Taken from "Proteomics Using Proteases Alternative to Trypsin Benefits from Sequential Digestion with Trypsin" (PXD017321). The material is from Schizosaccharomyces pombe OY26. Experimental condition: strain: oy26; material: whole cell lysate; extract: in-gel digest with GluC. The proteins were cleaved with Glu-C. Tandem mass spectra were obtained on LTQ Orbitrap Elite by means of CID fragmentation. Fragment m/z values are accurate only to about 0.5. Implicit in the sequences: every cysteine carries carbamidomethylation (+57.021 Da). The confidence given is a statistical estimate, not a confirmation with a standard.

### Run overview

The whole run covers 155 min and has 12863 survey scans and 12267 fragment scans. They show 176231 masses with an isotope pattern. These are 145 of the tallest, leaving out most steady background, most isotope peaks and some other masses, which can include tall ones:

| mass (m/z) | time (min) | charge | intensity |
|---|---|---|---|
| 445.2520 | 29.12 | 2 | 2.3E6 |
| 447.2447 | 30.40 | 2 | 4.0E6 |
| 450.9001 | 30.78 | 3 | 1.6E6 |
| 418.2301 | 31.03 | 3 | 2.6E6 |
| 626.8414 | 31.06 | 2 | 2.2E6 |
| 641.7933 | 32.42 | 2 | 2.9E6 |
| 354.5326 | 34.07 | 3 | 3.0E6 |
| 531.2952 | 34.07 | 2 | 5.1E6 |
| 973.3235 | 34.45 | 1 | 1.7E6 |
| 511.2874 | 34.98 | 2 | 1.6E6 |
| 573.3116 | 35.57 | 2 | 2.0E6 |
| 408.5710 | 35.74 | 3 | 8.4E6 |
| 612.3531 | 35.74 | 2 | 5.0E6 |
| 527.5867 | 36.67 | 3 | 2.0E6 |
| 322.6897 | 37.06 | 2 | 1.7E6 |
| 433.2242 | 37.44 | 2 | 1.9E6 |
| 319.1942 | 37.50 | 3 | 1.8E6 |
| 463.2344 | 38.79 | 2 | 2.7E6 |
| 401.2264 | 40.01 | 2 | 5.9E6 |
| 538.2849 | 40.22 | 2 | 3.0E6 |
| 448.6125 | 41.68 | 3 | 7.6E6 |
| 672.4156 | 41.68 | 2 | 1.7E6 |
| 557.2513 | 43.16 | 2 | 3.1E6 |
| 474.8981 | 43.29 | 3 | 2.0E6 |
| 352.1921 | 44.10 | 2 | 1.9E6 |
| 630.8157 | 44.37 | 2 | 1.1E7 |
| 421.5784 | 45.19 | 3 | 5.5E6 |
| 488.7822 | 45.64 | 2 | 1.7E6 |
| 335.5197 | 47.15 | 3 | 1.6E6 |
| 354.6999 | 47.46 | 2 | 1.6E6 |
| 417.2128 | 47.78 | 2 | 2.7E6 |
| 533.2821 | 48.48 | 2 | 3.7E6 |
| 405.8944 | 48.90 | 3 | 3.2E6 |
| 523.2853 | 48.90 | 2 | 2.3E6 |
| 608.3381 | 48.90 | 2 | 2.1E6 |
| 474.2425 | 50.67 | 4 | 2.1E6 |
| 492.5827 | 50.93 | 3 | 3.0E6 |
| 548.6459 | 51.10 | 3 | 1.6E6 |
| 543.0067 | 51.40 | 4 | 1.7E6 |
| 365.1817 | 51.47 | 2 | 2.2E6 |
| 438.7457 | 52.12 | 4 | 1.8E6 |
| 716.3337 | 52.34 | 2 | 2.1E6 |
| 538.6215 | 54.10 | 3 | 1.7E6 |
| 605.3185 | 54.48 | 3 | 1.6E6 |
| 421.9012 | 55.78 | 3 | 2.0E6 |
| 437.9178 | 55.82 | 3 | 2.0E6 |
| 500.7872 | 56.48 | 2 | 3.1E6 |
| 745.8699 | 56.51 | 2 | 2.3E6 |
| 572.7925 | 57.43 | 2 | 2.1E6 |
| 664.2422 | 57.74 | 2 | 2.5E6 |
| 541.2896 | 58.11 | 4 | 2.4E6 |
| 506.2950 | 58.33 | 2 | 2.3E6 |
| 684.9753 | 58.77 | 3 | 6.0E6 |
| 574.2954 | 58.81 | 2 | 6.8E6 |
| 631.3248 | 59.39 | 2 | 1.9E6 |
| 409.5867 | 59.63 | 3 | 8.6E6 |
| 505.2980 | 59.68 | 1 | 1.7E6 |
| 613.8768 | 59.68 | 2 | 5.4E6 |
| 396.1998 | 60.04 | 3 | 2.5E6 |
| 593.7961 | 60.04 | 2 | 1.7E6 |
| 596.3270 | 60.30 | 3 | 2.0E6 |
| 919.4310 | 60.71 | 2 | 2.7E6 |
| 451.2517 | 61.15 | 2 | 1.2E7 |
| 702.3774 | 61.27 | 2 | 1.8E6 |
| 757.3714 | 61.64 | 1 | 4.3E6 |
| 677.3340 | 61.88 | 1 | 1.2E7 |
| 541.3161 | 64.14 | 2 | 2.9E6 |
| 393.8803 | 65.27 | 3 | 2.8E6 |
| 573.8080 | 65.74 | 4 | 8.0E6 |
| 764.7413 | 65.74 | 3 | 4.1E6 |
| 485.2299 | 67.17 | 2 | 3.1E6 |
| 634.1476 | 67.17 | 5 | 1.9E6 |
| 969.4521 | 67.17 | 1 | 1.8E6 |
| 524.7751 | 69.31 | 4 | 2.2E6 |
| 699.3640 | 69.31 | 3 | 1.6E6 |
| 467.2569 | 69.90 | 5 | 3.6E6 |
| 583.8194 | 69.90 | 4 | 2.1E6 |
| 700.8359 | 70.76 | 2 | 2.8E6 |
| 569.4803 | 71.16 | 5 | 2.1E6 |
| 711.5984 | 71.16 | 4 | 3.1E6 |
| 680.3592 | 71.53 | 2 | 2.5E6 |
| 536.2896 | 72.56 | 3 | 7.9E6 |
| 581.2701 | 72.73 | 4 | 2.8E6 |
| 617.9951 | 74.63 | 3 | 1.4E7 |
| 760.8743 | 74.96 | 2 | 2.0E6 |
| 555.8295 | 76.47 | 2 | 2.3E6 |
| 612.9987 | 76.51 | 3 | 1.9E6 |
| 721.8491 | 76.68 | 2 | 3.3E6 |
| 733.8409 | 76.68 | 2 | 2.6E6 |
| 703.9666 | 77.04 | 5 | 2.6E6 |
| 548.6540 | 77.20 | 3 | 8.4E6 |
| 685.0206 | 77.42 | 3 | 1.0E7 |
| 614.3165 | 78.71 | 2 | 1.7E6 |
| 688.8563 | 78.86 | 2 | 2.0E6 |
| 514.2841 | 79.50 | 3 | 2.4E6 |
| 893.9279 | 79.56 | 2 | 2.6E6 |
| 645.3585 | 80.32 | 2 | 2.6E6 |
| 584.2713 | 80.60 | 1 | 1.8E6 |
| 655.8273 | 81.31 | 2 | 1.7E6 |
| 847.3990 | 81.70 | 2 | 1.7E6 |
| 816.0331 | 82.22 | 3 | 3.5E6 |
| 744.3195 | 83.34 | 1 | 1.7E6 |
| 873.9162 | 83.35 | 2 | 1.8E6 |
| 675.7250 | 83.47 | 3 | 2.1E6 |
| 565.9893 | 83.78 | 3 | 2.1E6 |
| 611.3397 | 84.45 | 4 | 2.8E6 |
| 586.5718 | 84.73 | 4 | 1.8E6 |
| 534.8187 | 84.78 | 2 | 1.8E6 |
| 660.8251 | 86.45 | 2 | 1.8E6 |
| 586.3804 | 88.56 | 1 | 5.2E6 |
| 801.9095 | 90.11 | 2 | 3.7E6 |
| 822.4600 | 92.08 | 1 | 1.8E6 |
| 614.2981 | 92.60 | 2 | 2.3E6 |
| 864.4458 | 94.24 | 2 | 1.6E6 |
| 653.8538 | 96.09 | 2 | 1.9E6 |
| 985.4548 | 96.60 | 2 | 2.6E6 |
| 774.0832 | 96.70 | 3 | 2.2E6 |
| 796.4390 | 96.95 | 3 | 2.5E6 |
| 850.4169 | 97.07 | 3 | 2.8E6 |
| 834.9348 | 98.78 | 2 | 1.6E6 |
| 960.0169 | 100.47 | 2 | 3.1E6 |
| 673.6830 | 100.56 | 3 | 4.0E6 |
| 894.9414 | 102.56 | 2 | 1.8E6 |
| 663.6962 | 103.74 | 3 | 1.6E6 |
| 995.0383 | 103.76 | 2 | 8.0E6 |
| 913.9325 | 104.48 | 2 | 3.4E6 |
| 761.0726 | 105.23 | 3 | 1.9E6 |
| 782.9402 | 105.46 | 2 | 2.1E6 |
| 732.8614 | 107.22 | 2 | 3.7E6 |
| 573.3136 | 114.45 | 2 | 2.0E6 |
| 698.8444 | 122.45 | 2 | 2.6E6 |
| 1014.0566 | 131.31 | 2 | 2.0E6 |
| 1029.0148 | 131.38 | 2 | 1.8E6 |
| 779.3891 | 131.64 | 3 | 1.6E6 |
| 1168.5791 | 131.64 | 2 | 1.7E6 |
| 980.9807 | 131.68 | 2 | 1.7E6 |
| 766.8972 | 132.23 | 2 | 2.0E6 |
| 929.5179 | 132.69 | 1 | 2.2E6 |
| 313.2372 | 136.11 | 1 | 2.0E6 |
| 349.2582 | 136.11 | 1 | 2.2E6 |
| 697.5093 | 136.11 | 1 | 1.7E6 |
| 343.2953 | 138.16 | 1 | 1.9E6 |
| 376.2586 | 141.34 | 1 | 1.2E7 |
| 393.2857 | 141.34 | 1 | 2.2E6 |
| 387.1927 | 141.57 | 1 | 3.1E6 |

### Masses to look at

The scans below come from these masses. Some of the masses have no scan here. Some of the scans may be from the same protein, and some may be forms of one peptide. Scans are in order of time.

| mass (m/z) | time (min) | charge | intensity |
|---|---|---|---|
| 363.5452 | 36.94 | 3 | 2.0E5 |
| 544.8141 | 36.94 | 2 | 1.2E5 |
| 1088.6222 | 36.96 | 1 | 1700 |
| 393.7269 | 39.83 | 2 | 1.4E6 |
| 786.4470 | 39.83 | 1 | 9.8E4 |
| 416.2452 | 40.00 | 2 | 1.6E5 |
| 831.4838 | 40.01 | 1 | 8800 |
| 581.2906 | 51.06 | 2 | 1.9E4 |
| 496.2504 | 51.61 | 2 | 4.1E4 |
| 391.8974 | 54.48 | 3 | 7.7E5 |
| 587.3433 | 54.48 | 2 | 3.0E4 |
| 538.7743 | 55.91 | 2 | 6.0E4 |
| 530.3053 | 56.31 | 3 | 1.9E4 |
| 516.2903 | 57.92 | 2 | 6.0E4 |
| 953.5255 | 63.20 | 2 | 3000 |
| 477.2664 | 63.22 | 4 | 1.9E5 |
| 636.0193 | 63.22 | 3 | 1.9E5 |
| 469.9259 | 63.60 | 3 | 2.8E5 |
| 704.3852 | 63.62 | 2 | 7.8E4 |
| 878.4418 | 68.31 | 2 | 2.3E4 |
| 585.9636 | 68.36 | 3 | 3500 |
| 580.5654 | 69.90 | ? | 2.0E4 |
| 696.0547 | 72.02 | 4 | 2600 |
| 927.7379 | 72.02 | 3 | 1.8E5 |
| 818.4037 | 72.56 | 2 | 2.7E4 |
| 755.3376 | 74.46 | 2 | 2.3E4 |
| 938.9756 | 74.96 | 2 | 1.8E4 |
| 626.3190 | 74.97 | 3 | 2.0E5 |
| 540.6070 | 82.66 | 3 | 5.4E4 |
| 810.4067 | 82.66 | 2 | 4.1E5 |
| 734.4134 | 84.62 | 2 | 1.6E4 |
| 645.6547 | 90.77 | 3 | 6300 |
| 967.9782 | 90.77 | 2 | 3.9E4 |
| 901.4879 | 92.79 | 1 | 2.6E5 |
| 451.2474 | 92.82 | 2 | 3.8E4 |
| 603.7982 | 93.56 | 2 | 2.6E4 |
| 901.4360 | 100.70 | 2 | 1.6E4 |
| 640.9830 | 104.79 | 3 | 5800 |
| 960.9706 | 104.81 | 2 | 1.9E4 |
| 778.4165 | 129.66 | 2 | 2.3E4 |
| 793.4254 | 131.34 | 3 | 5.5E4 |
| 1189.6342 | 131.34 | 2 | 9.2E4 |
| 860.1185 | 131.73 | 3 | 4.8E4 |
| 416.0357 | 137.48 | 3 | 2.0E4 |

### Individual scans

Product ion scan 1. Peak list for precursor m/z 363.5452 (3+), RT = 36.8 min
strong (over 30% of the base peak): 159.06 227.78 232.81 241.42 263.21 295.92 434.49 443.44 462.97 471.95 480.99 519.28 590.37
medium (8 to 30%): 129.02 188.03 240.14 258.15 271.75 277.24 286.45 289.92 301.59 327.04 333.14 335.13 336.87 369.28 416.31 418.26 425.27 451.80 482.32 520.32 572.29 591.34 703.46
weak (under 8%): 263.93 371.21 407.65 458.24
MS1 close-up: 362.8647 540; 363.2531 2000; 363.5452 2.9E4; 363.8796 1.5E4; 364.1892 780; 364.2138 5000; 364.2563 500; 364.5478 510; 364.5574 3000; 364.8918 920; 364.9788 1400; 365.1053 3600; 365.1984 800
Interpreted peaks: 480.99: y8^2 | 519.28: y4 | 295.92: y5^2 | 159.06: imm(W) | 590.37: y5 | 240.14: b2-H2O | 416.31: y7^2 | 703.46: y6 | 520.32: y4 13C | 418.26: y3 | 369.28: b3-NH3 | 591.34: y5 13C | 258.15: b2
Assignment: KEKLATRGW
Confidence: 99%

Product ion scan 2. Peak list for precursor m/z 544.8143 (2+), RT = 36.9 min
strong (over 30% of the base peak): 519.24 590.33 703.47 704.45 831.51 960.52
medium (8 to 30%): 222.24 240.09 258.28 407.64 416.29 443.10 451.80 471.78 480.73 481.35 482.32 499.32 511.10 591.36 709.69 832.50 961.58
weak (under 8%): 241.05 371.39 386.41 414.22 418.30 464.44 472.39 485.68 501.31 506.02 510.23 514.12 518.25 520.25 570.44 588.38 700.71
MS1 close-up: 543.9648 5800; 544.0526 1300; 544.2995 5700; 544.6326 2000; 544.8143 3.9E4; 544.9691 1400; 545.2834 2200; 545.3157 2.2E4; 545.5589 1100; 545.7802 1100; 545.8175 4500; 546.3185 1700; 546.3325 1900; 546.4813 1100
Same neutral mass as scan 1, in a different charge state and at about the same time. Recurring here: scan 1's b2, y3, y4, y5, y6, y7^2 and y8^2.
Interpreted peaks: 590.33: y5 | 703.47: y6 | 831.51: y7 | 960.52: y8 | 519.24: y4 | 704.45: y6 13C | 832.50: y7 13C | 591.36: y5 13C | 240.09: b2-H2O | 416.29: y7^2 | 471.78: y8-H2O^2 | 481.35: b4-H2O | 961.58: y8 13C | 480.73: y8^2 | 443.10: b8^2 | 258.28: b2 | 499.32: b4 | 386.41: b3 | 418.30: y3 | 520.25: y4 13C | 570.44: b5 | 501.31: y4-H2O
Assignment: KEKLATRGW
Confidence: 99%

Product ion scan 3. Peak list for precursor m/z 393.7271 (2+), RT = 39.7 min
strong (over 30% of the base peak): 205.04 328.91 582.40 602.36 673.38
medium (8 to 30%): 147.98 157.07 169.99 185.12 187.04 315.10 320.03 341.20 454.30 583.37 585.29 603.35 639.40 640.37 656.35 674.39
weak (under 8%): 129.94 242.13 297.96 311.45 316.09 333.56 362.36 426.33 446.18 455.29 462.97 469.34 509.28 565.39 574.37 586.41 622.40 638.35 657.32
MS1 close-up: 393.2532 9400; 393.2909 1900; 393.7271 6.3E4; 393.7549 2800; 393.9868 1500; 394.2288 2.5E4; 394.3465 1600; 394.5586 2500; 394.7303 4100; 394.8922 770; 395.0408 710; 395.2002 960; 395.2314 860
Interpreted peaks: 582.40: b5 | 205.04: y2 | 602.36: y5 | 673.38: y6 | 639.40: b6 | 583.37: b5 13C | 454.30: b4 | 656.35: y6-NH3 | 341.20: b3 | 585.29: y5-NH3 | 185.12: b2 | 147.98: y1 | 187.04: y2-H2O | 157.07: a2 | 603.35: y5 13C | 674.39: y6 13C | 315.10: y3-H2O | 640.37: b6 13C | 455.29: b4 13C | 657.32: y6-NH3 13C | 446.18: y4 | 565.39: b5-NH3 | 622.40: b6-NH3 | 586.41: y5-NH3 13C | 426.33: a4
Assignment: IARIQGE
Confidence: 99%

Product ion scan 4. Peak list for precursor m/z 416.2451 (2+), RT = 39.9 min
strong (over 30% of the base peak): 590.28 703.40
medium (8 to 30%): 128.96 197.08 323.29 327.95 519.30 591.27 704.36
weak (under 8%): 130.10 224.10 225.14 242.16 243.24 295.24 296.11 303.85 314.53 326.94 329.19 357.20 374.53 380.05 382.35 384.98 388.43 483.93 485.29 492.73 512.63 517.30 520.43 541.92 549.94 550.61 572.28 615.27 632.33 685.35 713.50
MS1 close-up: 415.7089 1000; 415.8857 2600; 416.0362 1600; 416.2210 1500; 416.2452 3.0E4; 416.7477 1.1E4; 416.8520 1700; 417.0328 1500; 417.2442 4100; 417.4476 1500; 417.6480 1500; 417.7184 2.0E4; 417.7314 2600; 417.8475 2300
Relative to scan 1, the neutral mass is about 257.14 Da lighter. Recurring here: scan 1's y4, y5 and y6.
Interpreted peaks: 590.28: y5 | 703.40: y6 | 591.27: y5 13C | 704.36: y6 13C | 519.30: y4 | 225.14: b2-NH3 | 520.43: y4 13C | 572.28: y5-H2O | 242.16: b2 | 224.10: b2-H2O | 685.35: y6-H2O | 295.24: b3-H2O
Assignment: KLATRGW
Confidence: 98%

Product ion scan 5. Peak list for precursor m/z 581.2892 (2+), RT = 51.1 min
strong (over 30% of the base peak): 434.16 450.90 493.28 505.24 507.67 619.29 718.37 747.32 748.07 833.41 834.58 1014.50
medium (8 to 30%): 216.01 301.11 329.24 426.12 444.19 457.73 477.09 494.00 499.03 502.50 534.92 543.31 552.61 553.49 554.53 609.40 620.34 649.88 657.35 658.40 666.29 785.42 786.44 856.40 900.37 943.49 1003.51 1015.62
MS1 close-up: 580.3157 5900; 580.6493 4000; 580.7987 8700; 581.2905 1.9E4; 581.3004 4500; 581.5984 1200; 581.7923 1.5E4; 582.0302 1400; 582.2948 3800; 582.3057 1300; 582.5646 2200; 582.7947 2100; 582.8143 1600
Interpreted peaks: 833.41: y8 | 619.29: y6 | 507.67: b11^2 | 718.37: y7 | 1014.50: b11 | 505.24: y5 | 834.58: y8 13C | 434.16: y4 | 1003.51: y10 | 502.50: y10^2 | 426.12: b5-H2O | 856.40: b9 | 657.35: b7 | 301.11: a4 or y6-H2O^2 | 543.31: b6 | 444.19: b5 | 620.34: y6 13C | 1015.62: b11 13C | 216.01: b3 | 329.24: b4 | 943.49: b10
Assignment: SAGLDVNAKSAE
Confidence: 99%

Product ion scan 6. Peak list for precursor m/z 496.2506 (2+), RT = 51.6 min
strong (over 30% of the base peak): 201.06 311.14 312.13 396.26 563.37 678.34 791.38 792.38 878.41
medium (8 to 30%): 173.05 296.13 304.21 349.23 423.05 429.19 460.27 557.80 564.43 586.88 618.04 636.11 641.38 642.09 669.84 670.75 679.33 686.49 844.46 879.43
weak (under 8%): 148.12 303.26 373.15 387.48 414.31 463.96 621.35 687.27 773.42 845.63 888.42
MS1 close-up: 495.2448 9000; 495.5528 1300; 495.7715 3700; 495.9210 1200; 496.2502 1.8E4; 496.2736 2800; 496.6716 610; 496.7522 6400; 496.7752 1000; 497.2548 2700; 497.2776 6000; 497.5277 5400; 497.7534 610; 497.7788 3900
Interpreted peaks: 791.38: y7 | 678.34: y6 | 563.37: y5 | 878.41: y8 | 201.06: b2 | 396.26: y7^2 | 792.38: y7 13C | 679.33: y6 13C | 429.19: b4 | 296.13: b3-H2O | 879.43: y8 13C | 844.46: b8 | 173.05: a2 | 564.43: y5 13C | 148.12: y1 | 773.42: y7-H2O | 845.63: b8 13C
Assignment: ISIDGKTEE
Confidence: 95%

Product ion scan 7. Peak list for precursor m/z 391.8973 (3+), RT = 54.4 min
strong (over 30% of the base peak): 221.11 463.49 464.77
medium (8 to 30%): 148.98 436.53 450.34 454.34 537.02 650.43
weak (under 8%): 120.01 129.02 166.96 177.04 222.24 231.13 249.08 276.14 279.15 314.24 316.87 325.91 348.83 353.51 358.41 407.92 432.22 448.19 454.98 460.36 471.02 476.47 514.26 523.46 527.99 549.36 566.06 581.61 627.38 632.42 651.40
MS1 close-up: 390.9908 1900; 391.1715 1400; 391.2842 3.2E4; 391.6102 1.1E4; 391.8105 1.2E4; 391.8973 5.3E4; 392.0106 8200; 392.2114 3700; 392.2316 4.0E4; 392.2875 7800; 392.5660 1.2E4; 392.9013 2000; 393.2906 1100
Interpreted peaks: 463.49: y7^2 | 221.11: a2 | 537.02: y8^2 | 436.53: b7^2 | 454.34: y7-H2O^2 | 450.34: y3 | 650.43: y5 | 249.08: b2 | 120.01: imm(F) | 549.36: y4 | 651.40: y5 13C
Assignment: TFFKTVFRK
Confidence: 99%

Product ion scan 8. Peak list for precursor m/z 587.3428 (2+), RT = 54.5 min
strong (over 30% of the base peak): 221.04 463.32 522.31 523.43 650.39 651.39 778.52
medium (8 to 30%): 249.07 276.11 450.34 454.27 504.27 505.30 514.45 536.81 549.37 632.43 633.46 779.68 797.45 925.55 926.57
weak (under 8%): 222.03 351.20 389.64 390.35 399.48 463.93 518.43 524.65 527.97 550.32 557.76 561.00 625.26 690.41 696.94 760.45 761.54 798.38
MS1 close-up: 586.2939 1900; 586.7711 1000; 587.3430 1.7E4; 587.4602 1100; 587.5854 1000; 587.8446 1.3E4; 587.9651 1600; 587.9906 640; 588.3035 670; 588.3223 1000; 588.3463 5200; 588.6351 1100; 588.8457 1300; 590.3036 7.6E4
The same neutral mass as scan 7, in a different charge state and at about the same time. Shared peaks include scan 7's b2, y3, y4, y5, y7^2 and y8^2.
Interpreted peaks: 650.39: y5 | 463.32: y7^2 | 221.04: a2 | 651.39: y5 13C | 778.52: y6 | 925.55: y7 | 514.45: b8^2 | 549.37: y4 | 632.43: y5-H2O | 249.07: b2 | 454.27: y7-H2O^2 | 450.34: y3 | 536.81: y8^2 | 926.57: y7 13C | 550.32: y4 13C | 761.54: y6-NH3 | 760.45: y6-H2O | 625.26: b5
Assignment: TFFKTVFRK
Confidence: 99%

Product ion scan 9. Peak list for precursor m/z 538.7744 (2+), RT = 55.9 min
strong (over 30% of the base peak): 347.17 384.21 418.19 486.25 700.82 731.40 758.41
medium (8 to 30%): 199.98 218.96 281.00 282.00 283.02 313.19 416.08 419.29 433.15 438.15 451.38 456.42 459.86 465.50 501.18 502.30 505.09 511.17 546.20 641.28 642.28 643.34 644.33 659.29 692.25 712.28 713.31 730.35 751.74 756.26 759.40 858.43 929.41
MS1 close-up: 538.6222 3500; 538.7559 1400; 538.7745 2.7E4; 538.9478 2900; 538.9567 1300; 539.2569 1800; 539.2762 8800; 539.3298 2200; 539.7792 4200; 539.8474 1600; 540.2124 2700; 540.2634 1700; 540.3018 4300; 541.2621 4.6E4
Interpreted peaks: 347.17: y3 | 418.19: y4 | 758.41: y7 | 644.33: y6 | 730.35: b7 | 459.86: y8^2 | 712.28: b7-H2O | 929.41: b9 | 858.43: b8 | 218.96: y2 | 659.29: b6 | 642.28: b6-NH3 | 546.20: b5 | 419.29: y4 13C | 416.08: b4-NH3 | 641.28: b6-H2O | 759.40: y7 13C | 433.15: b4
Assignment: TGCNILAKAE
Confidence: 99%

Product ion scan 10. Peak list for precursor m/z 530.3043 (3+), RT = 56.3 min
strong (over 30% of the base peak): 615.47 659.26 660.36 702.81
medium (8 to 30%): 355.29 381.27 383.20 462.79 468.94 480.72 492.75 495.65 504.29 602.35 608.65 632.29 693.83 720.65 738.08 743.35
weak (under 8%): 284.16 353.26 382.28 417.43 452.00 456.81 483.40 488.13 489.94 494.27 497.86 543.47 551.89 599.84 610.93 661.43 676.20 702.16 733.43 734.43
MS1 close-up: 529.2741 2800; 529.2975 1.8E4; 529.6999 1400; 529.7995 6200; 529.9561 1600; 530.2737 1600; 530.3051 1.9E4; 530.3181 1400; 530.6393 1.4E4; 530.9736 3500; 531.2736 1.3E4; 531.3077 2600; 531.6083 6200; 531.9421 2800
Interpreted peaks: 702.81: y12^2 | 659.26: y11^2 | 615.47: b6 | 608.65: y10^2 | 743.35: b7 | 468.94: y12^3 | 632.29: y5 | 738.08: y13^2 | 417.43: y3 | 551.89: y9^2 | 733.43: y6 | 488.13: y8^2
Assignment: NASTIQKLTSKIRE
Confidence: 99%

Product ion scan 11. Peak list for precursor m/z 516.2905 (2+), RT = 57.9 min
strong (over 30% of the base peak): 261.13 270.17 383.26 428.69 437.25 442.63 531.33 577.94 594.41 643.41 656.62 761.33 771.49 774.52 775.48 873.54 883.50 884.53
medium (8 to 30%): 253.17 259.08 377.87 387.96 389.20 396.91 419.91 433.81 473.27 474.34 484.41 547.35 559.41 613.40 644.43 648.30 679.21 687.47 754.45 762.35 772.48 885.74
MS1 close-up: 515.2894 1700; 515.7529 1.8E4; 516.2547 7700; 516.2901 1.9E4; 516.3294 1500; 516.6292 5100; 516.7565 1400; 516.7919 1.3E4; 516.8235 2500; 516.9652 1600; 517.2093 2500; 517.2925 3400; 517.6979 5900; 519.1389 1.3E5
Interpreted peaks: 771.49: b8 | 437.25: y8^2 | 774.52: y7 | 884.53: b9 | 261.13: y2 | 643.41: b7 | 873.54: y8 | 775.48: y7 13C | 754.45: b8-NH3 | 772.48: b8 13C | 387.96: y7^2 | 473.27: b5 | 389.20: y3 | 559.41: y5 | 687.47: y6
Assignment: SAVSKGLQIE
Confidence: 99%

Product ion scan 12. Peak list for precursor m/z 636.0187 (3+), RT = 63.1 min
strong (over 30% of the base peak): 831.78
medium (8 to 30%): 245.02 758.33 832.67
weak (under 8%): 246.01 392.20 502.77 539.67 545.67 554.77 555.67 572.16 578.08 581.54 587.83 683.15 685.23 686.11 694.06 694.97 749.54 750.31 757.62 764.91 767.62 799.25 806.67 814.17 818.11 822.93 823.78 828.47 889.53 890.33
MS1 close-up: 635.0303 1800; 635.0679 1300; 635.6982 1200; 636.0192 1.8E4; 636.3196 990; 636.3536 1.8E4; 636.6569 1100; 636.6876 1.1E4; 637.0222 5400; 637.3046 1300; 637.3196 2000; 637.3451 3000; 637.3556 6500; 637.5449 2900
Interpreted peaks: 831.78: b16^2 | 758.33: b15^2 | 245.02: y2 | 392.20: y3 | 694.06: b14^2 | 555.67: b12^2
Assignment: KAGIEKAGGKAVIYQFPE
Confidence: 90%

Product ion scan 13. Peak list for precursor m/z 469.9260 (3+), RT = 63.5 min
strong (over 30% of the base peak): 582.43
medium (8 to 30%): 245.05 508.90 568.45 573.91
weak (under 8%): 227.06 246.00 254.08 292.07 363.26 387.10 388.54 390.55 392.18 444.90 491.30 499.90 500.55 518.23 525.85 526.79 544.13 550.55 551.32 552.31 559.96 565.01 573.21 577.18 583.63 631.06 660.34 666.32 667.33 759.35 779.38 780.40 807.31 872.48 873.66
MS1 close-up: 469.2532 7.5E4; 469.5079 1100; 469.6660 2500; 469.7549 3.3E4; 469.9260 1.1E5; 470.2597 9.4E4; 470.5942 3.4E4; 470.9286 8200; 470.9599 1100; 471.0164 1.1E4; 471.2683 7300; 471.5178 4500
Relative to scan 12, this peptide measures about 498.28 Da lighter. The peaks in common include scan 12's y2 and y3. Moved by the same mass, divided by the ion's charge: that scan's b15^2 to 508.90 (b10^2 here), b16^2 to 582.43 (b11^2 here).
Interpreted peaks: 582.43: b11^2 | 245.05: y2 | 508.90: b10^2 | 631.06: b12^2 | 392.18: y3 | 666.32: y5-NH3 | 227.06: y2-H2O | 363.26: b8^2
Assignment: KAGGKAVIYQFPE
Confidence: 90%

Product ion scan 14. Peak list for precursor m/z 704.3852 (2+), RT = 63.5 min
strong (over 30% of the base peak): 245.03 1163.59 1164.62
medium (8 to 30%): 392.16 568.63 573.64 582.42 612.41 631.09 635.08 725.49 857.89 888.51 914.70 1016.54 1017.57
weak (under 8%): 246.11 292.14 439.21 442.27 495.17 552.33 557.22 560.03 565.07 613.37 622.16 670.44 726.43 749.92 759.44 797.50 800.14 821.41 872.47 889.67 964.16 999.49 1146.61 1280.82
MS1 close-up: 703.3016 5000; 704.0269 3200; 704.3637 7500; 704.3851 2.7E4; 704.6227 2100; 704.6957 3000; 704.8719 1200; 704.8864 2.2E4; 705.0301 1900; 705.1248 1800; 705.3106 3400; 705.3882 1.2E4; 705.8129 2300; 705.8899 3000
The same neutral mass as scan 13, in a different charge state and at about the same time. The peaks in common include that scan's b11^2, b12^2, y2 and y3.
Interpreted peaks: 1163.59: b11 | 245.03: y2 | 1164.62: b11 13C | 1016.54: b10 | 392.16: y3 | 725.49: b8 | 888.51: b9 | 582.42: b11^2 | 1017.57: b10 13C | 612.41: b7 | 631.09: b12^2 | 726.43: b8 13C | 1146.61: b11-NH3 | 889.67: b9 13C | 495.17: b6-H2O | 442.27: b5 | 999.49: b10-NH3
Assignment: KAGGKAVIYQFPE
Confidence: 99%

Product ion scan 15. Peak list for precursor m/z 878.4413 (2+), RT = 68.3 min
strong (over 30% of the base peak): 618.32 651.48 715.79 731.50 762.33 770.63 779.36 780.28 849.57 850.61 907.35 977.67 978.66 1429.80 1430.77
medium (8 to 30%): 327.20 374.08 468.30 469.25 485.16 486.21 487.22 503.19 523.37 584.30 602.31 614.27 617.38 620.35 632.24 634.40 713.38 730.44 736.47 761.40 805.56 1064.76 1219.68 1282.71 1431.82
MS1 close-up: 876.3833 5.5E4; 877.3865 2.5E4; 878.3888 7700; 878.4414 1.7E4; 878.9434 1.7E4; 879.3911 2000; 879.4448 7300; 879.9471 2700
Interpreted peaks: 779.36: y7 | 1429.80: y13 | 849.57: b8 | 977.67: b9 | 715.79: y13^2 | 907.35: y8 | 780.28: y7 13C | 1430.77: y13 13C | 762.33: y7-NH3 | 978.66: b9 13C | 850.61: b8 13C | 1219.68: y11 | 1064.76: b10 | 736.47: b7 | 327.20: b3 | 761.40: y7-H2O | 503.19: y4-H2O
Assignment: VVQPIKAIQSGNDEEE
Confidence: 90%

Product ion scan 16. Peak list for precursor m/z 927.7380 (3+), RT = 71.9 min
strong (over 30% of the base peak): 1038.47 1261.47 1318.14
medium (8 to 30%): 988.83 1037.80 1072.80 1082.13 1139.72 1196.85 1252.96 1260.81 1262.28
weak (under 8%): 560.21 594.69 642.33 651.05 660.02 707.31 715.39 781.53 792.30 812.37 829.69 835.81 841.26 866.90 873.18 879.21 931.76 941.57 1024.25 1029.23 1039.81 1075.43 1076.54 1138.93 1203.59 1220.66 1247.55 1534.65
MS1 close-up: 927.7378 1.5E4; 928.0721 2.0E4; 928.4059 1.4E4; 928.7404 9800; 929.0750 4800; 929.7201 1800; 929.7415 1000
Interpreted peaks: 1261.47: b26^2 | 988.83: b21^2 | 1037.80: b22^2 | 1196.85: b25^2 | 1072.80: b23-H2O^2 | 1138.93: b24^2 | 931.76: b20^2 | 781.53: b17^2 | 707.31: y6 | 1247.55: b13 | 660.02: b14^2 | 1220.66: y11 | 1203.59: y11-NH3 | 1534.65: y15 | 812.37: b8
Assignment: SIHGGSSWGAGSYAGADGSRNVSDDELE
Confidence: 90%

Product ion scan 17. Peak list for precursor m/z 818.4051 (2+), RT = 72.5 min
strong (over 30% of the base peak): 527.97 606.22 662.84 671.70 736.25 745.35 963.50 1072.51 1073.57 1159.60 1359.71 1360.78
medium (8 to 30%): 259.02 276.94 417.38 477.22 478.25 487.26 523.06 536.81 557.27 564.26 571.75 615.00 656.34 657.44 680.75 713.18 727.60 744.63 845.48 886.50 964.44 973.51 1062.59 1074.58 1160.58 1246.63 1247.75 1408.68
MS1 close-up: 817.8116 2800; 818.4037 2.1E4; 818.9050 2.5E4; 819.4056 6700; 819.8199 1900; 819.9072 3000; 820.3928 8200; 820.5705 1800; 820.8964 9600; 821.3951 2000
Interpreted peaks: 1072.51: b11 | 745.35: b15^2 | 1073.57: b11 13C | 963.50: y9 | 1359.71: b14 | 1159.60: b12 | 1360.78: b14 13C | 886.50: b9 | 1246.63: b13 | 1160.58: b12 13C | 564.26: y5 | 1247.75: b13 13C | 536.81: b11^2 | 1062.59: y10 | 973.51: b10 | 964.44: y9 13C | 656.34: b7-NH3 | 259.02: y2-H2O | 477.22: y4 | 557.27: b6-NH3 | 487.26: b10^2 | 1408.68: y14
Assignment: NLGAAM[Oxidation]VGRSVSSLEE
Confidence: 99%

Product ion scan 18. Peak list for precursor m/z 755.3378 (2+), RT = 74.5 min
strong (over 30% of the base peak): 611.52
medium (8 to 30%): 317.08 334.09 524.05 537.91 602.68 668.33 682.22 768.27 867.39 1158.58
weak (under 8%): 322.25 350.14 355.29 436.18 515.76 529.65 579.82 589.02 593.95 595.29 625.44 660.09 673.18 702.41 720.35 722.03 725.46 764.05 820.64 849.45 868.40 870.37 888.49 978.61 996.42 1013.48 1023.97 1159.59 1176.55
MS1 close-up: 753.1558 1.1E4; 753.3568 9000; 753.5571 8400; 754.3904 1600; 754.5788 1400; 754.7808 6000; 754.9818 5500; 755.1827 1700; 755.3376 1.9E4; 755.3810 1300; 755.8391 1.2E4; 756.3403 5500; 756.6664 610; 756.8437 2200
Interpreted peaks: 611.52: y9^2 | 317.08: y2-NH3 | 334.09: y2 | 682.22: b10^2 | 1158.58: b9-H2O | 867.39: y6 | 1013.48: b8 | 1176.55: b9 | 849.45: y6-H2O
Assignment: [Acetyl]-MDPQEKNKYWE
Confidence: 99%

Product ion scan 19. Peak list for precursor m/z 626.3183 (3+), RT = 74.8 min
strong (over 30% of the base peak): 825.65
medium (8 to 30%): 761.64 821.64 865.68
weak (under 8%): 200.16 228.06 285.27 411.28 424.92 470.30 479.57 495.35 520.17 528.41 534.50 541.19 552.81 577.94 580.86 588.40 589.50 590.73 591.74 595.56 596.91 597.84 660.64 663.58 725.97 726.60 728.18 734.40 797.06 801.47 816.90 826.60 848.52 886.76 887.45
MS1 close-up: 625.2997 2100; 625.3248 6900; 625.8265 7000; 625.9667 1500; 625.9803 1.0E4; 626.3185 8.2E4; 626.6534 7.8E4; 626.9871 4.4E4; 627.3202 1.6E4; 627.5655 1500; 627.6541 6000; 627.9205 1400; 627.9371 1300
Interpreted peaks: 825.65: y16^2 | 761.64: y14^2 | 865.68: b17^2 | 821.64: y7 | 797.06: y15^2 | 725.97: y13^2 | 660.64: y12^2 | 200.16: a2 | 728.18: b15-H2O^2 | 534.50: y4
Assignment: NLGAAMVGRSVSSLEEKE
Confidence: 99%

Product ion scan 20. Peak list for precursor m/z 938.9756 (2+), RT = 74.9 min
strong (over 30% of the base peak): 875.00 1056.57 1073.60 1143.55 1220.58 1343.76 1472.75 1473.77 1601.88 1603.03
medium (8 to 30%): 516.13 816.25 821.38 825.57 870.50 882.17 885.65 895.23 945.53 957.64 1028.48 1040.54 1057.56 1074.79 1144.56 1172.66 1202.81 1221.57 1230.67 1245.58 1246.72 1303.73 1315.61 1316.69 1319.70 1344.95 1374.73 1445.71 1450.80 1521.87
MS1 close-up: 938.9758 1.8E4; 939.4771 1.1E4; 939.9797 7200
Interpreted peaks: 1472.75: b15 | 1601.88: b16 | 1056.57: b11 | 1343.76: b14 | 1473.77: b15 13C | 1603.03: b16 13C | 1220.58: y11 | 1143.55: b12 | 1319.70: y12 | 821.38: y7 | 1230.67: b13 | 1344.95: b14 13C | 1057.56: b11 13C | 870.50: b9 | 1221.57: y11 13C | 825.57: y16^2 | 1450.80: y13 | 957.64: b10 | 1521.87: y14 | 882.17: y17^2 | 1144.56: b12 13C
Assignment: NLGAAMVGRSVSSLEEKE
Confidence: 99%

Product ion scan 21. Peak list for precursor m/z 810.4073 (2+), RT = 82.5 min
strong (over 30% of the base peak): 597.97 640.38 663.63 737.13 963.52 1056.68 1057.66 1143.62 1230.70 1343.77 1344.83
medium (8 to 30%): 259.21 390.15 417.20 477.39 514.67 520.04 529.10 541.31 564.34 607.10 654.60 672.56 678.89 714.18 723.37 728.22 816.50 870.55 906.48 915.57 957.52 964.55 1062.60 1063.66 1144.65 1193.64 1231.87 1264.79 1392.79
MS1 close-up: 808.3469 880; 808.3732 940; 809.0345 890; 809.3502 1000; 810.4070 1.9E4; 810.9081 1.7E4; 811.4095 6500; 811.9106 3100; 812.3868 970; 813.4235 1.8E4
Compared with scan 17, the neutral mass is about 16.00 Da lighter. The peaks in common include scan 17's y4, y5, y9 and y10. Shifted by that mass, divided by the ion's charge: scan 17's b9 to 870.55, b10 to 957.52, b11 to 1056.68, b11^2 to 529.10, b12 to 1143.62.
Interpreted peaks: 1056.68: b11 | 1343.77: b14 | 737.13: b15^2 | 963.52: y9 | 1057.66: b11 13C | 1143.62: b12 | 640.38: b7-NH3 | 1230.70: b13 | 1344.83: b14 13C | 870.55: b9 | 564.34: y5 | 964.55: y9 13C | 957.52: b10 | 1144.65: b12 13C | 1062.60: y10 | 529.10: b11^2 | 259.21: y2-H2O | 672.56: b14^2 | 1193.64: y11 | 1264.79: y12 | 541.31: b6-NH3 | 477.39: y4 | 1063.66: y10 13C | 1231.87: b13 13C | 906.48: y8 | 390.15: y3 | 1392.79: y14
Assignment: NLGAAMVGRSVSSLEE
Confidence: 99%

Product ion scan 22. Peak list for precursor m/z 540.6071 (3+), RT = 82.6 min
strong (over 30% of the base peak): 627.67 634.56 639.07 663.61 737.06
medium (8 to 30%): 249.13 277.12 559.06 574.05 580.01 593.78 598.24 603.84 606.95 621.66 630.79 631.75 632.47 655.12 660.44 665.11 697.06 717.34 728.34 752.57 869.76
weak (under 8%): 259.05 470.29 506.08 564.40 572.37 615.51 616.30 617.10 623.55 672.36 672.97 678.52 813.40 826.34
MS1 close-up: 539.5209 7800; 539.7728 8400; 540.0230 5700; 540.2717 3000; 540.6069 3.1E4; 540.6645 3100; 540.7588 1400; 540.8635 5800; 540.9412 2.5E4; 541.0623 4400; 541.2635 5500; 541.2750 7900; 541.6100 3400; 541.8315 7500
Same neutral mass as scan 21, at another charge and at about the same time. Recurring here: that scan's b14^2, b15^2 and y5.
Interpreted peaks: 737.06: b15^2 | 663.61: y6 or b14-H2O^2 | 697.06: y14^2 | 606.95: b13-H2O^2 | 277.12: y2 | 564.40: y5 | 259.05: y2-H2O | 672.36: b14^2 | 572.37: b12^2 | 470.29: b10-H2O^2
Assignment: NLGAAMVGRSVSSLEE
Confidence: 99%

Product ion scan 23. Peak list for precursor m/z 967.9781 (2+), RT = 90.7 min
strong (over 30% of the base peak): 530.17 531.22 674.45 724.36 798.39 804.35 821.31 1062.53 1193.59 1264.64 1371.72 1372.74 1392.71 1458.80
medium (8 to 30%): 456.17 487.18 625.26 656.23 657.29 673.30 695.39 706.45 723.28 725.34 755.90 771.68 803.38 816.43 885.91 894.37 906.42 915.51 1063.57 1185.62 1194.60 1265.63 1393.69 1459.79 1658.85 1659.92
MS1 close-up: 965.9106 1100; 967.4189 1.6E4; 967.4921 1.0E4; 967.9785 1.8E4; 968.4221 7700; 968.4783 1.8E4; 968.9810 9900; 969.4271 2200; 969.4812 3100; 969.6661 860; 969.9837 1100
Relative to scan 21, the neutral mass is about 315.14 Da heavier. Shared peaks include scan 21's y8, y10, y11, y12 and y14. Moved by the same mass, divided by the ion's charge: scan 21's b9 to 1185.62 (b12 here), b11 to 1371.72 (b14 here), b12 to 1458.80 (b15 here), b14 to 1658.85 (b17 here), b15^2 to 894.37 (b18^2 here).
Interpreted peaks: 724.36: b8-H2O | 1372.74: b14 13C | 1371.72: b14 | 1062.53: y10 | 1193.59: y11 | 1392.71: y14 | 1264.64: y12 | 1458.80: b15 | 1658.85: b17 | 1063.57: y10 13C | 1194.60: y11 13C | 1659.92: b17 13C | 1185.62: b12 | 906.42: y8 | 1265.63: y12 13C | 1393.69: y14 13C | 894.37: b18^2 | 1459.79: b15 13C
Assignment: VSENLGAAMVGRSVSSLEE
Confidence: 98%

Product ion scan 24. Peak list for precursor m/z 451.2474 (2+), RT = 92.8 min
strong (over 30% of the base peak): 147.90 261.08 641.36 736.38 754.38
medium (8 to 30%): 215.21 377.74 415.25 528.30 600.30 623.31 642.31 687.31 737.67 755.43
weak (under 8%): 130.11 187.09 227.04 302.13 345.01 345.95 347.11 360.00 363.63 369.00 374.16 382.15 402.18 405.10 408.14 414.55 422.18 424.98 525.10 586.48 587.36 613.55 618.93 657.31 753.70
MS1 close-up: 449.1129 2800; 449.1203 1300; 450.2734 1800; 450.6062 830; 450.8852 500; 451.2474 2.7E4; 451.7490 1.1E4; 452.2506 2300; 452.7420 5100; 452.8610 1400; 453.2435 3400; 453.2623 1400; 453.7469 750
Interpreted peaks: 754.38: b7 | 641.36: b6 | 261.08: y2 | 736.38: b7-H2O | 147.90: y1 | 687.31: y6 | 600.30: y5 | 623.31: b6-H2O | 755.43: b7 13C | 642.31: b6 13C | 215.21: b2 | 528.30: b5 | 187.09: a2 | 302.13: b3 | 374.16: y3
Assignment: TLSPEILE
Confidence: 99%

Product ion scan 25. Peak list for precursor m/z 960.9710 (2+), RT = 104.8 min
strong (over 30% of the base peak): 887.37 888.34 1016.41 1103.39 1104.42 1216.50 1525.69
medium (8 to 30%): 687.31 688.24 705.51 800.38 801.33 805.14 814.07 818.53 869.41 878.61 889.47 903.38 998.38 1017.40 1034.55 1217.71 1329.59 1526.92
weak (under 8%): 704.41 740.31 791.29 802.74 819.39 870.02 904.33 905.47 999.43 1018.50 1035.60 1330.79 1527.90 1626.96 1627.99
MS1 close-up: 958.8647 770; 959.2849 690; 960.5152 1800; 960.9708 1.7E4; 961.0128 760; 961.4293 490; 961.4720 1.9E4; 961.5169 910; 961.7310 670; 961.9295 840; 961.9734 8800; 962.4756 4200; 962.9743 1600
Interpreted peaks: 887.37: y8 | 1103.39: y10 | 888.34: y8 13C | 1104.42: y10 13C | 1216.50: y11 | 1016.41: y9 | 1525.69: b14 | 801.33: b7-NH3 | 800.38: b7-H2O | 1329.59: y12 | 687.31: b6-H2O | 818.53: b7 | 814.07: b15^2 | 998.38: y9-H2O | 1034.55: b9 | 869.41: y8-H2O | 1626.96: b15 | 905.47: b8 | 1330.79: y12 13C | 1627.99: b15 13C | 819.39: b7 13C | 1035.60: b9 13C
Assignment: NTFTQIISEPSHGITFE
Confidence: 99%

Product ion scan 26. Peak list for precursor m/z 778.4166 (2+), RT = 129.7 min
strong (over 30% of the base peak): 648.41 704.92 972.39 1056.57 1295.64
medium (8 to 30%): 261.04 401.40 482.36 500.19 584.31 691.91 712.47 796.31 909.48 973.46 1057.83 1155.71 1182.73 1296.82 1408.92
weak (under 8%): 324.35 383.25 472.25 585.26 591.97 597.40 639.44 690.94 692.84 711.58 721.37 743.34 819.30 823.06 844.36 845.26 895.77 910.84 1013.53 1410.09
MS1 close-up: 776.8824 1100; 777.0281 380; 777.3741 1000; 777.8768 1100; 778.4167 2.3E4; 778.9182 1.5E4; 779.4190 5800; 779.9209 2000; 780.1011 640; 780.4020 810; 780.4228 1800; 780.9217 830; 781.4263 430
Interpreted peaks: 1295.64: b12 | 1056.57: y9 | 972.39: b9 | 1182.73: b11 | 584.31: y5 | 1296.82: b12 13C | 1408.92: b13 | 500.19: b5 | 973.46: b9 13C | 482.36: b5-H2O | 1155.71: y10 | 401.40: b4 | 261.04: y2 | 712.47: b7 | 472.25: a5 | 585.26: y5 13C | 1410.09: b13 13C | 597.40: b6 | 844.36: y7 | 383.25: b4-H2O
Assignment: TLGEVPDPYPLLIE
Confidence: 99%

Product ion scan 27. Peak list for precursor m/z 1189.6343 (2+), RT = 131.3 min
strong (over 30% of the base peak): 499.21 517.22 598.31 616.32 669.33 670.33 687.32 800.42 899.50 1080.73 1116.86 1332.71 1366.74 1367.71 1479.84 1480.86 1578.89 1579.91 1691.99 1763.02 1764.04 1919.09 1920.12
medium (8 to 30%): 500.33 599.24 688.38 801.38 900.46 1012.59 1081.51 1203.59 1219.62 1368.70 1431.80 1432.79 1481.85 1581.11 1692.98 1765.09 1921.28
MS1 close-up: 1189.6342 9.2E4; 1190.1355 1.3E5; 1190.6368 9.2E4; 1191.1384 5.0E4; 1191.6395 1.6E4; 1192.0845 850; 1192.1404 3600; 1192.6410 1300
Interpreted peaks: 1578.89: y14 | 1479.84: y13 | 598.31: b6-H2O | 1366.74: y12 | 1579.91: y14 13C | 499.21: b5-H2O | 1480.86: y13 13C | 687.32: b7 | 1367.71: y12 13C | 1763.02: y16 | 800.42: b8 | 1920.12: b18 13C | 1764.04: y16 13C | 669.33: b7-H2O | 1919.09: b18 | 899.50: b9 | 616.32: b6 | 1691.99: y15 | 517.22: b5 | 1080.73: b20^2 | 1692.98: y15 13C | 1012.59: b10 | 801.38: b8 13C | 688.38: b7 13C | 900.46: b9 13C | 1203.59: y11
Assignment: [Acetyl]-STANTVAIVIYSTYGHVVKLAE
Confidence: 90%

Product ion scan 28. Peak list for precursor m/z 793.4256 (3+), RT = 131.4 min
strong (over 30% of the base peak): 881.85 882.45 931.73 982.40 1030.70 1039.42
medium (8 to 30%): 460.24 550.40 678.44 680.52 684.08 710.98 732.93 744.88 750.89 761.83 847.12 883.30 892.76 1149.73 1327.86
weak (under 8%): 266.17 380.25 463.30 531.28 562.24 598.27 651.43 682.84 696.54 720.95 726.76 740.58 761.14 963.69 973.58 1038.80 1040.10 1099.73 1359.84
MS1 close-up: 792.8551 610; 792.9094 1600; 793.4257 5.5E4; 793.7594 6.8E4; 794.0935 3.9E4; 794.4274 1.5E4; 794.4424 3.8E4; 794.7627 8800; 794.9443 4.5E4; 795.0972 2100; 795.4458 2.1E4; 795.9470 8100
Interpreted peaks: 1039.42: y19^2 | 931.73: y17^2 | 982.40: y18^2 | 881.85: y16^2 | 684.08: y12^2 | 460.24: y4 | 710.98: y20-H2O^3 | 750.89: y21^3 | 598.27: b6-H2O | 740.58: y13^2 | 720.95: b20^3
Assignment: [Acetyl]-STANTVAIVIYSTYGHVVKLAE
Confidence: 90%

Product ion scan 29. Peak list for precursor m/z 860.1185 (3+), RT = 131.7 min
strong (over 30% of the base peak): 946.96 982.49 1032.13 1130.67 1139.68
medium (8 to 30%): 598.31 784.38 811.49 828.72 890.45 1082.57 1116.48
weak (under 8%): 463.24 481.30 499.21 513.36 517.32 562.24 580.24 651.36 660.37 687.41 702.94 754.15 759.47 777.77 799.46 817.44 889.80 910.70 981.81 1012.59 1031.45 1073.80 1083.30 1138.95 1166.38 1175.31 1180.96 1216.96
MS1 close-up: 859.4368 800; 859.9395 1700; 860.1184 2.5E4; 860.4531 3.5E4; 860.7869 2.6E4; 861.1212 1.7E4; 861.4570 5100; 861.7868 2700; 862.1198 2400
Against scan 28, the neutral mass is about 200.08 Da heavier. Shifted by that mass, divided by the ion's charge: scan 28's y4 to 660.37 (y6 here), y12^2 to 784.38 (y14^2 here), y18^2 to 1082.57 (y20^2 here).
Interpreted peaks: 982.49: y18^2 | 946.96: y17^2 | 890.45: y16^2 | 1082.57: y20^2 | 1116.48: b21^2 | 784.38: y14^2 | 811.49: b23^3 or y23-H2O^3 | 598.31: b6-H2O | 499.21: b5-H2O | 759.47: y7 | 517.32: b5 | 1012.59: b10 | 687.41: b7 | 910.70: b17^2 | 660.37: y6
Assignment: [Acetyl]-STANTVAIVIYSTYGHVVKLAEAE
Confidence: 99%

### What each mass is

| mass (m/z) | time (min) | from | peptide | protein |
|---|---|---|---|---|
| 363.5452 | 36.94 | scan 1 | KEKLATRGW | snz1 |
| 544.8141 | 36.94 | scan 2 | KEKLATRGW | snz1 |
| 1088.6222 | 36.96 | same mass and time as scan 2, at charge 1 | KEKLATRGW | snz1 |
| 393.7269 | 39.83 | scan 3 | IARIQGE | obr1 |
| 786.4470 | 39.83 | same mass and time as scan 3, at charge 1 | IARIQGE | obr1 |
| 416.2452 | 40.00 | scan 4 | KLATRGW | snz1 |
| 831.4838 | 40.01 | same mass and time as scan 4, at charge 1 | KLATRGW | snz1 |
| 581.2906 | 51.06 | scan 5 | SAGLDVNAKSAE | coy1 |
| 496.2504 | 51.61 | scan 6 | ISIDGKTEE | SPAC22A12.14c |
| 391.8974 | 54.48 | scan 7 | TFFKTVFRK | obr1 |
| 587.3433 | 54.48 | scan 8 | TFFKTVFRK | obr1 |
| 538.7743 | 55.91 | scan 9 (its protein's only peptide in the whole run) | TGCNILAKAE | cys11 (rests on one peptide) |
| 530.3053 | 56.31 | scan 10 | NASTIQKLTSKIRE | coy1 |
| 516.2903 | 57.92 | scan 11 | SAVSKGLQIE | SPAC22A12.14c |
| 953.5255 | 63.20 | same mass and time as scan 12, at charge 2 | KAGIEKAGGKAVIYQFPE | obr1 |
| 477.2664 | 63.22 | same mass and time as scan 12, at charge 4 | KAGIEKAGGKAVIYQFPE | obr1 |
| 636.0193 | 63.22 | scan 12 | KAGIEKAGGKAVIYQFPE | obr1 |
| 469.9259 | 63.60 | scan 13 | KAGGKAVIYQFPE | obr1 |
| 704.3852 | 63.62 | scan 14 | KAGGKAVIYQFPE | obr1 |
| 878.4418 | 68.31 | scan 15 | VVQPIKAIQSGNDEEE | SPAC22A12.14c |
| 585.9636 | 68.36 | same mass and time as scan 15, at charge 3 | VVQPIKAIQSGNDEEE | SPAC22A12.14c |
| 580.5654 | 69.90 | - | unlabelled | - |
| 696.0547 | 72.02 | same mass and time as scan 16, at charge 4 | SIHGGSSWGAGSYAGADGSRNVSDDELE | obr1 |
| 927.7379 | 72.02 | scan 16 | SIHGGSSWGAGSYAGADGSRNVSDDELE | obr1 |
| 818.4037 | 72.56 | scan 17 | NLGAAM[Oxidation]VGRSVSSLEE | snz1 |
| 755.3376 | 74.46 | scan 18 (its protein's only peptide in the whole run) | [Acetyl]-MDPQEKNKYWE | end3 (rests on one peptide) |
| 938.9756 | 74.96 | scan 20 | NLGAAMVGRSVSSLEEKE | snz1 |
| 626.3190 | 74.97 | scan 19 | NLGAAMVGRSVSSLEEKE | snz1 |
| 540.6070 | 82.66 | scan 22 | NLGAAMVGRSVSSLEE | snz1 |
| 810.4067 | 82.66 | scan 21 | NLGAAMVGRSVSSLEE | snz1 |
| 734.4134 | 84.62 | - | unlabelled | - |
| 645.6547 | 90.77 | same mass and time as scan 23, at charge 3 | VSENLGAAMVGRSVSSLEE | snz1 |
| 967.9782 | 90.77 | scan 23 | VSENLGAAMVGRSVSSLEE | snz1 |
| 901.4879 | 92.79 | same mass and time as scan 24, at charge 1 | TLSPEILE | obr1 (or a close relative) |
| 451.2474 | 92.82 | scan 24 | TLSPEILE | obr1 (or a close relative) |
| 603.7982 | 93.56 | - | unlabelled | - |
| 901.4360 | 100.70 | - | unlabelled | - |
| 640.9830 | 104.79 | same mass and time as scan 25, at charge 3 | NTFTQIISEPSHGITFE | SPAC22A12.14c |
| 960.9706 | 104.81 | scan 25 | NTFTQIISEPSHGITFE | SPAC22A12.14c |
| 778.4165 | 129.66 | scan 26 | TLGEVPDPYPLLIE | coy1 |
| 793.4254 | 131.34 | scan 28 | [Acetyl]-STANTVAIVIYSTYGHVVKLAE | obr1 |
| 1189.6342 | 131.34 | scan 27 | [Acetyl]-STANTVAIVIYSTYGHVVKLAE | obr1 |
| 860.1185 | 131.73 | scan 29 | [Acetyl]-STANTVAIVIYSTYGHVVKLAEAE | obr1 |
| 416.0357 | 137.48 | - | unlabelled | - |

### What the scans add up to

- Scans 1, 2, 4, 17, 19, 20, 21, 22 and 23: 5 peptides of Probable pyridoxal 5'-phosphate synthase subunit PDX1 (snz1, O14027). These scans cover residues 269-296 of its 296 residues.
- Scans 3, 7, 8, 12, 13, 14, 16, 24, 27, 28 and 29: 8 peptides of P25 protein (obr1, P30821). These scans cover residues 2-51 and 159-202 of its 202 residues. 1 of the peptides could also come from a close relative.
- Scans 5, 10 and 26: 3 peptides of Protein CASP (coy1, O59795). These scans cover residues 99-112, 194-207 and 224-235 of its 633 residues.
- Scans 6, 11, 15 and 25: 4 peptides of BSD domain-containing protein C22A12.14c (SPAC22A12.14c, O13905). These scans cover residues 149-165, 171-179, 217-232 and 282-291 of its 347 residues.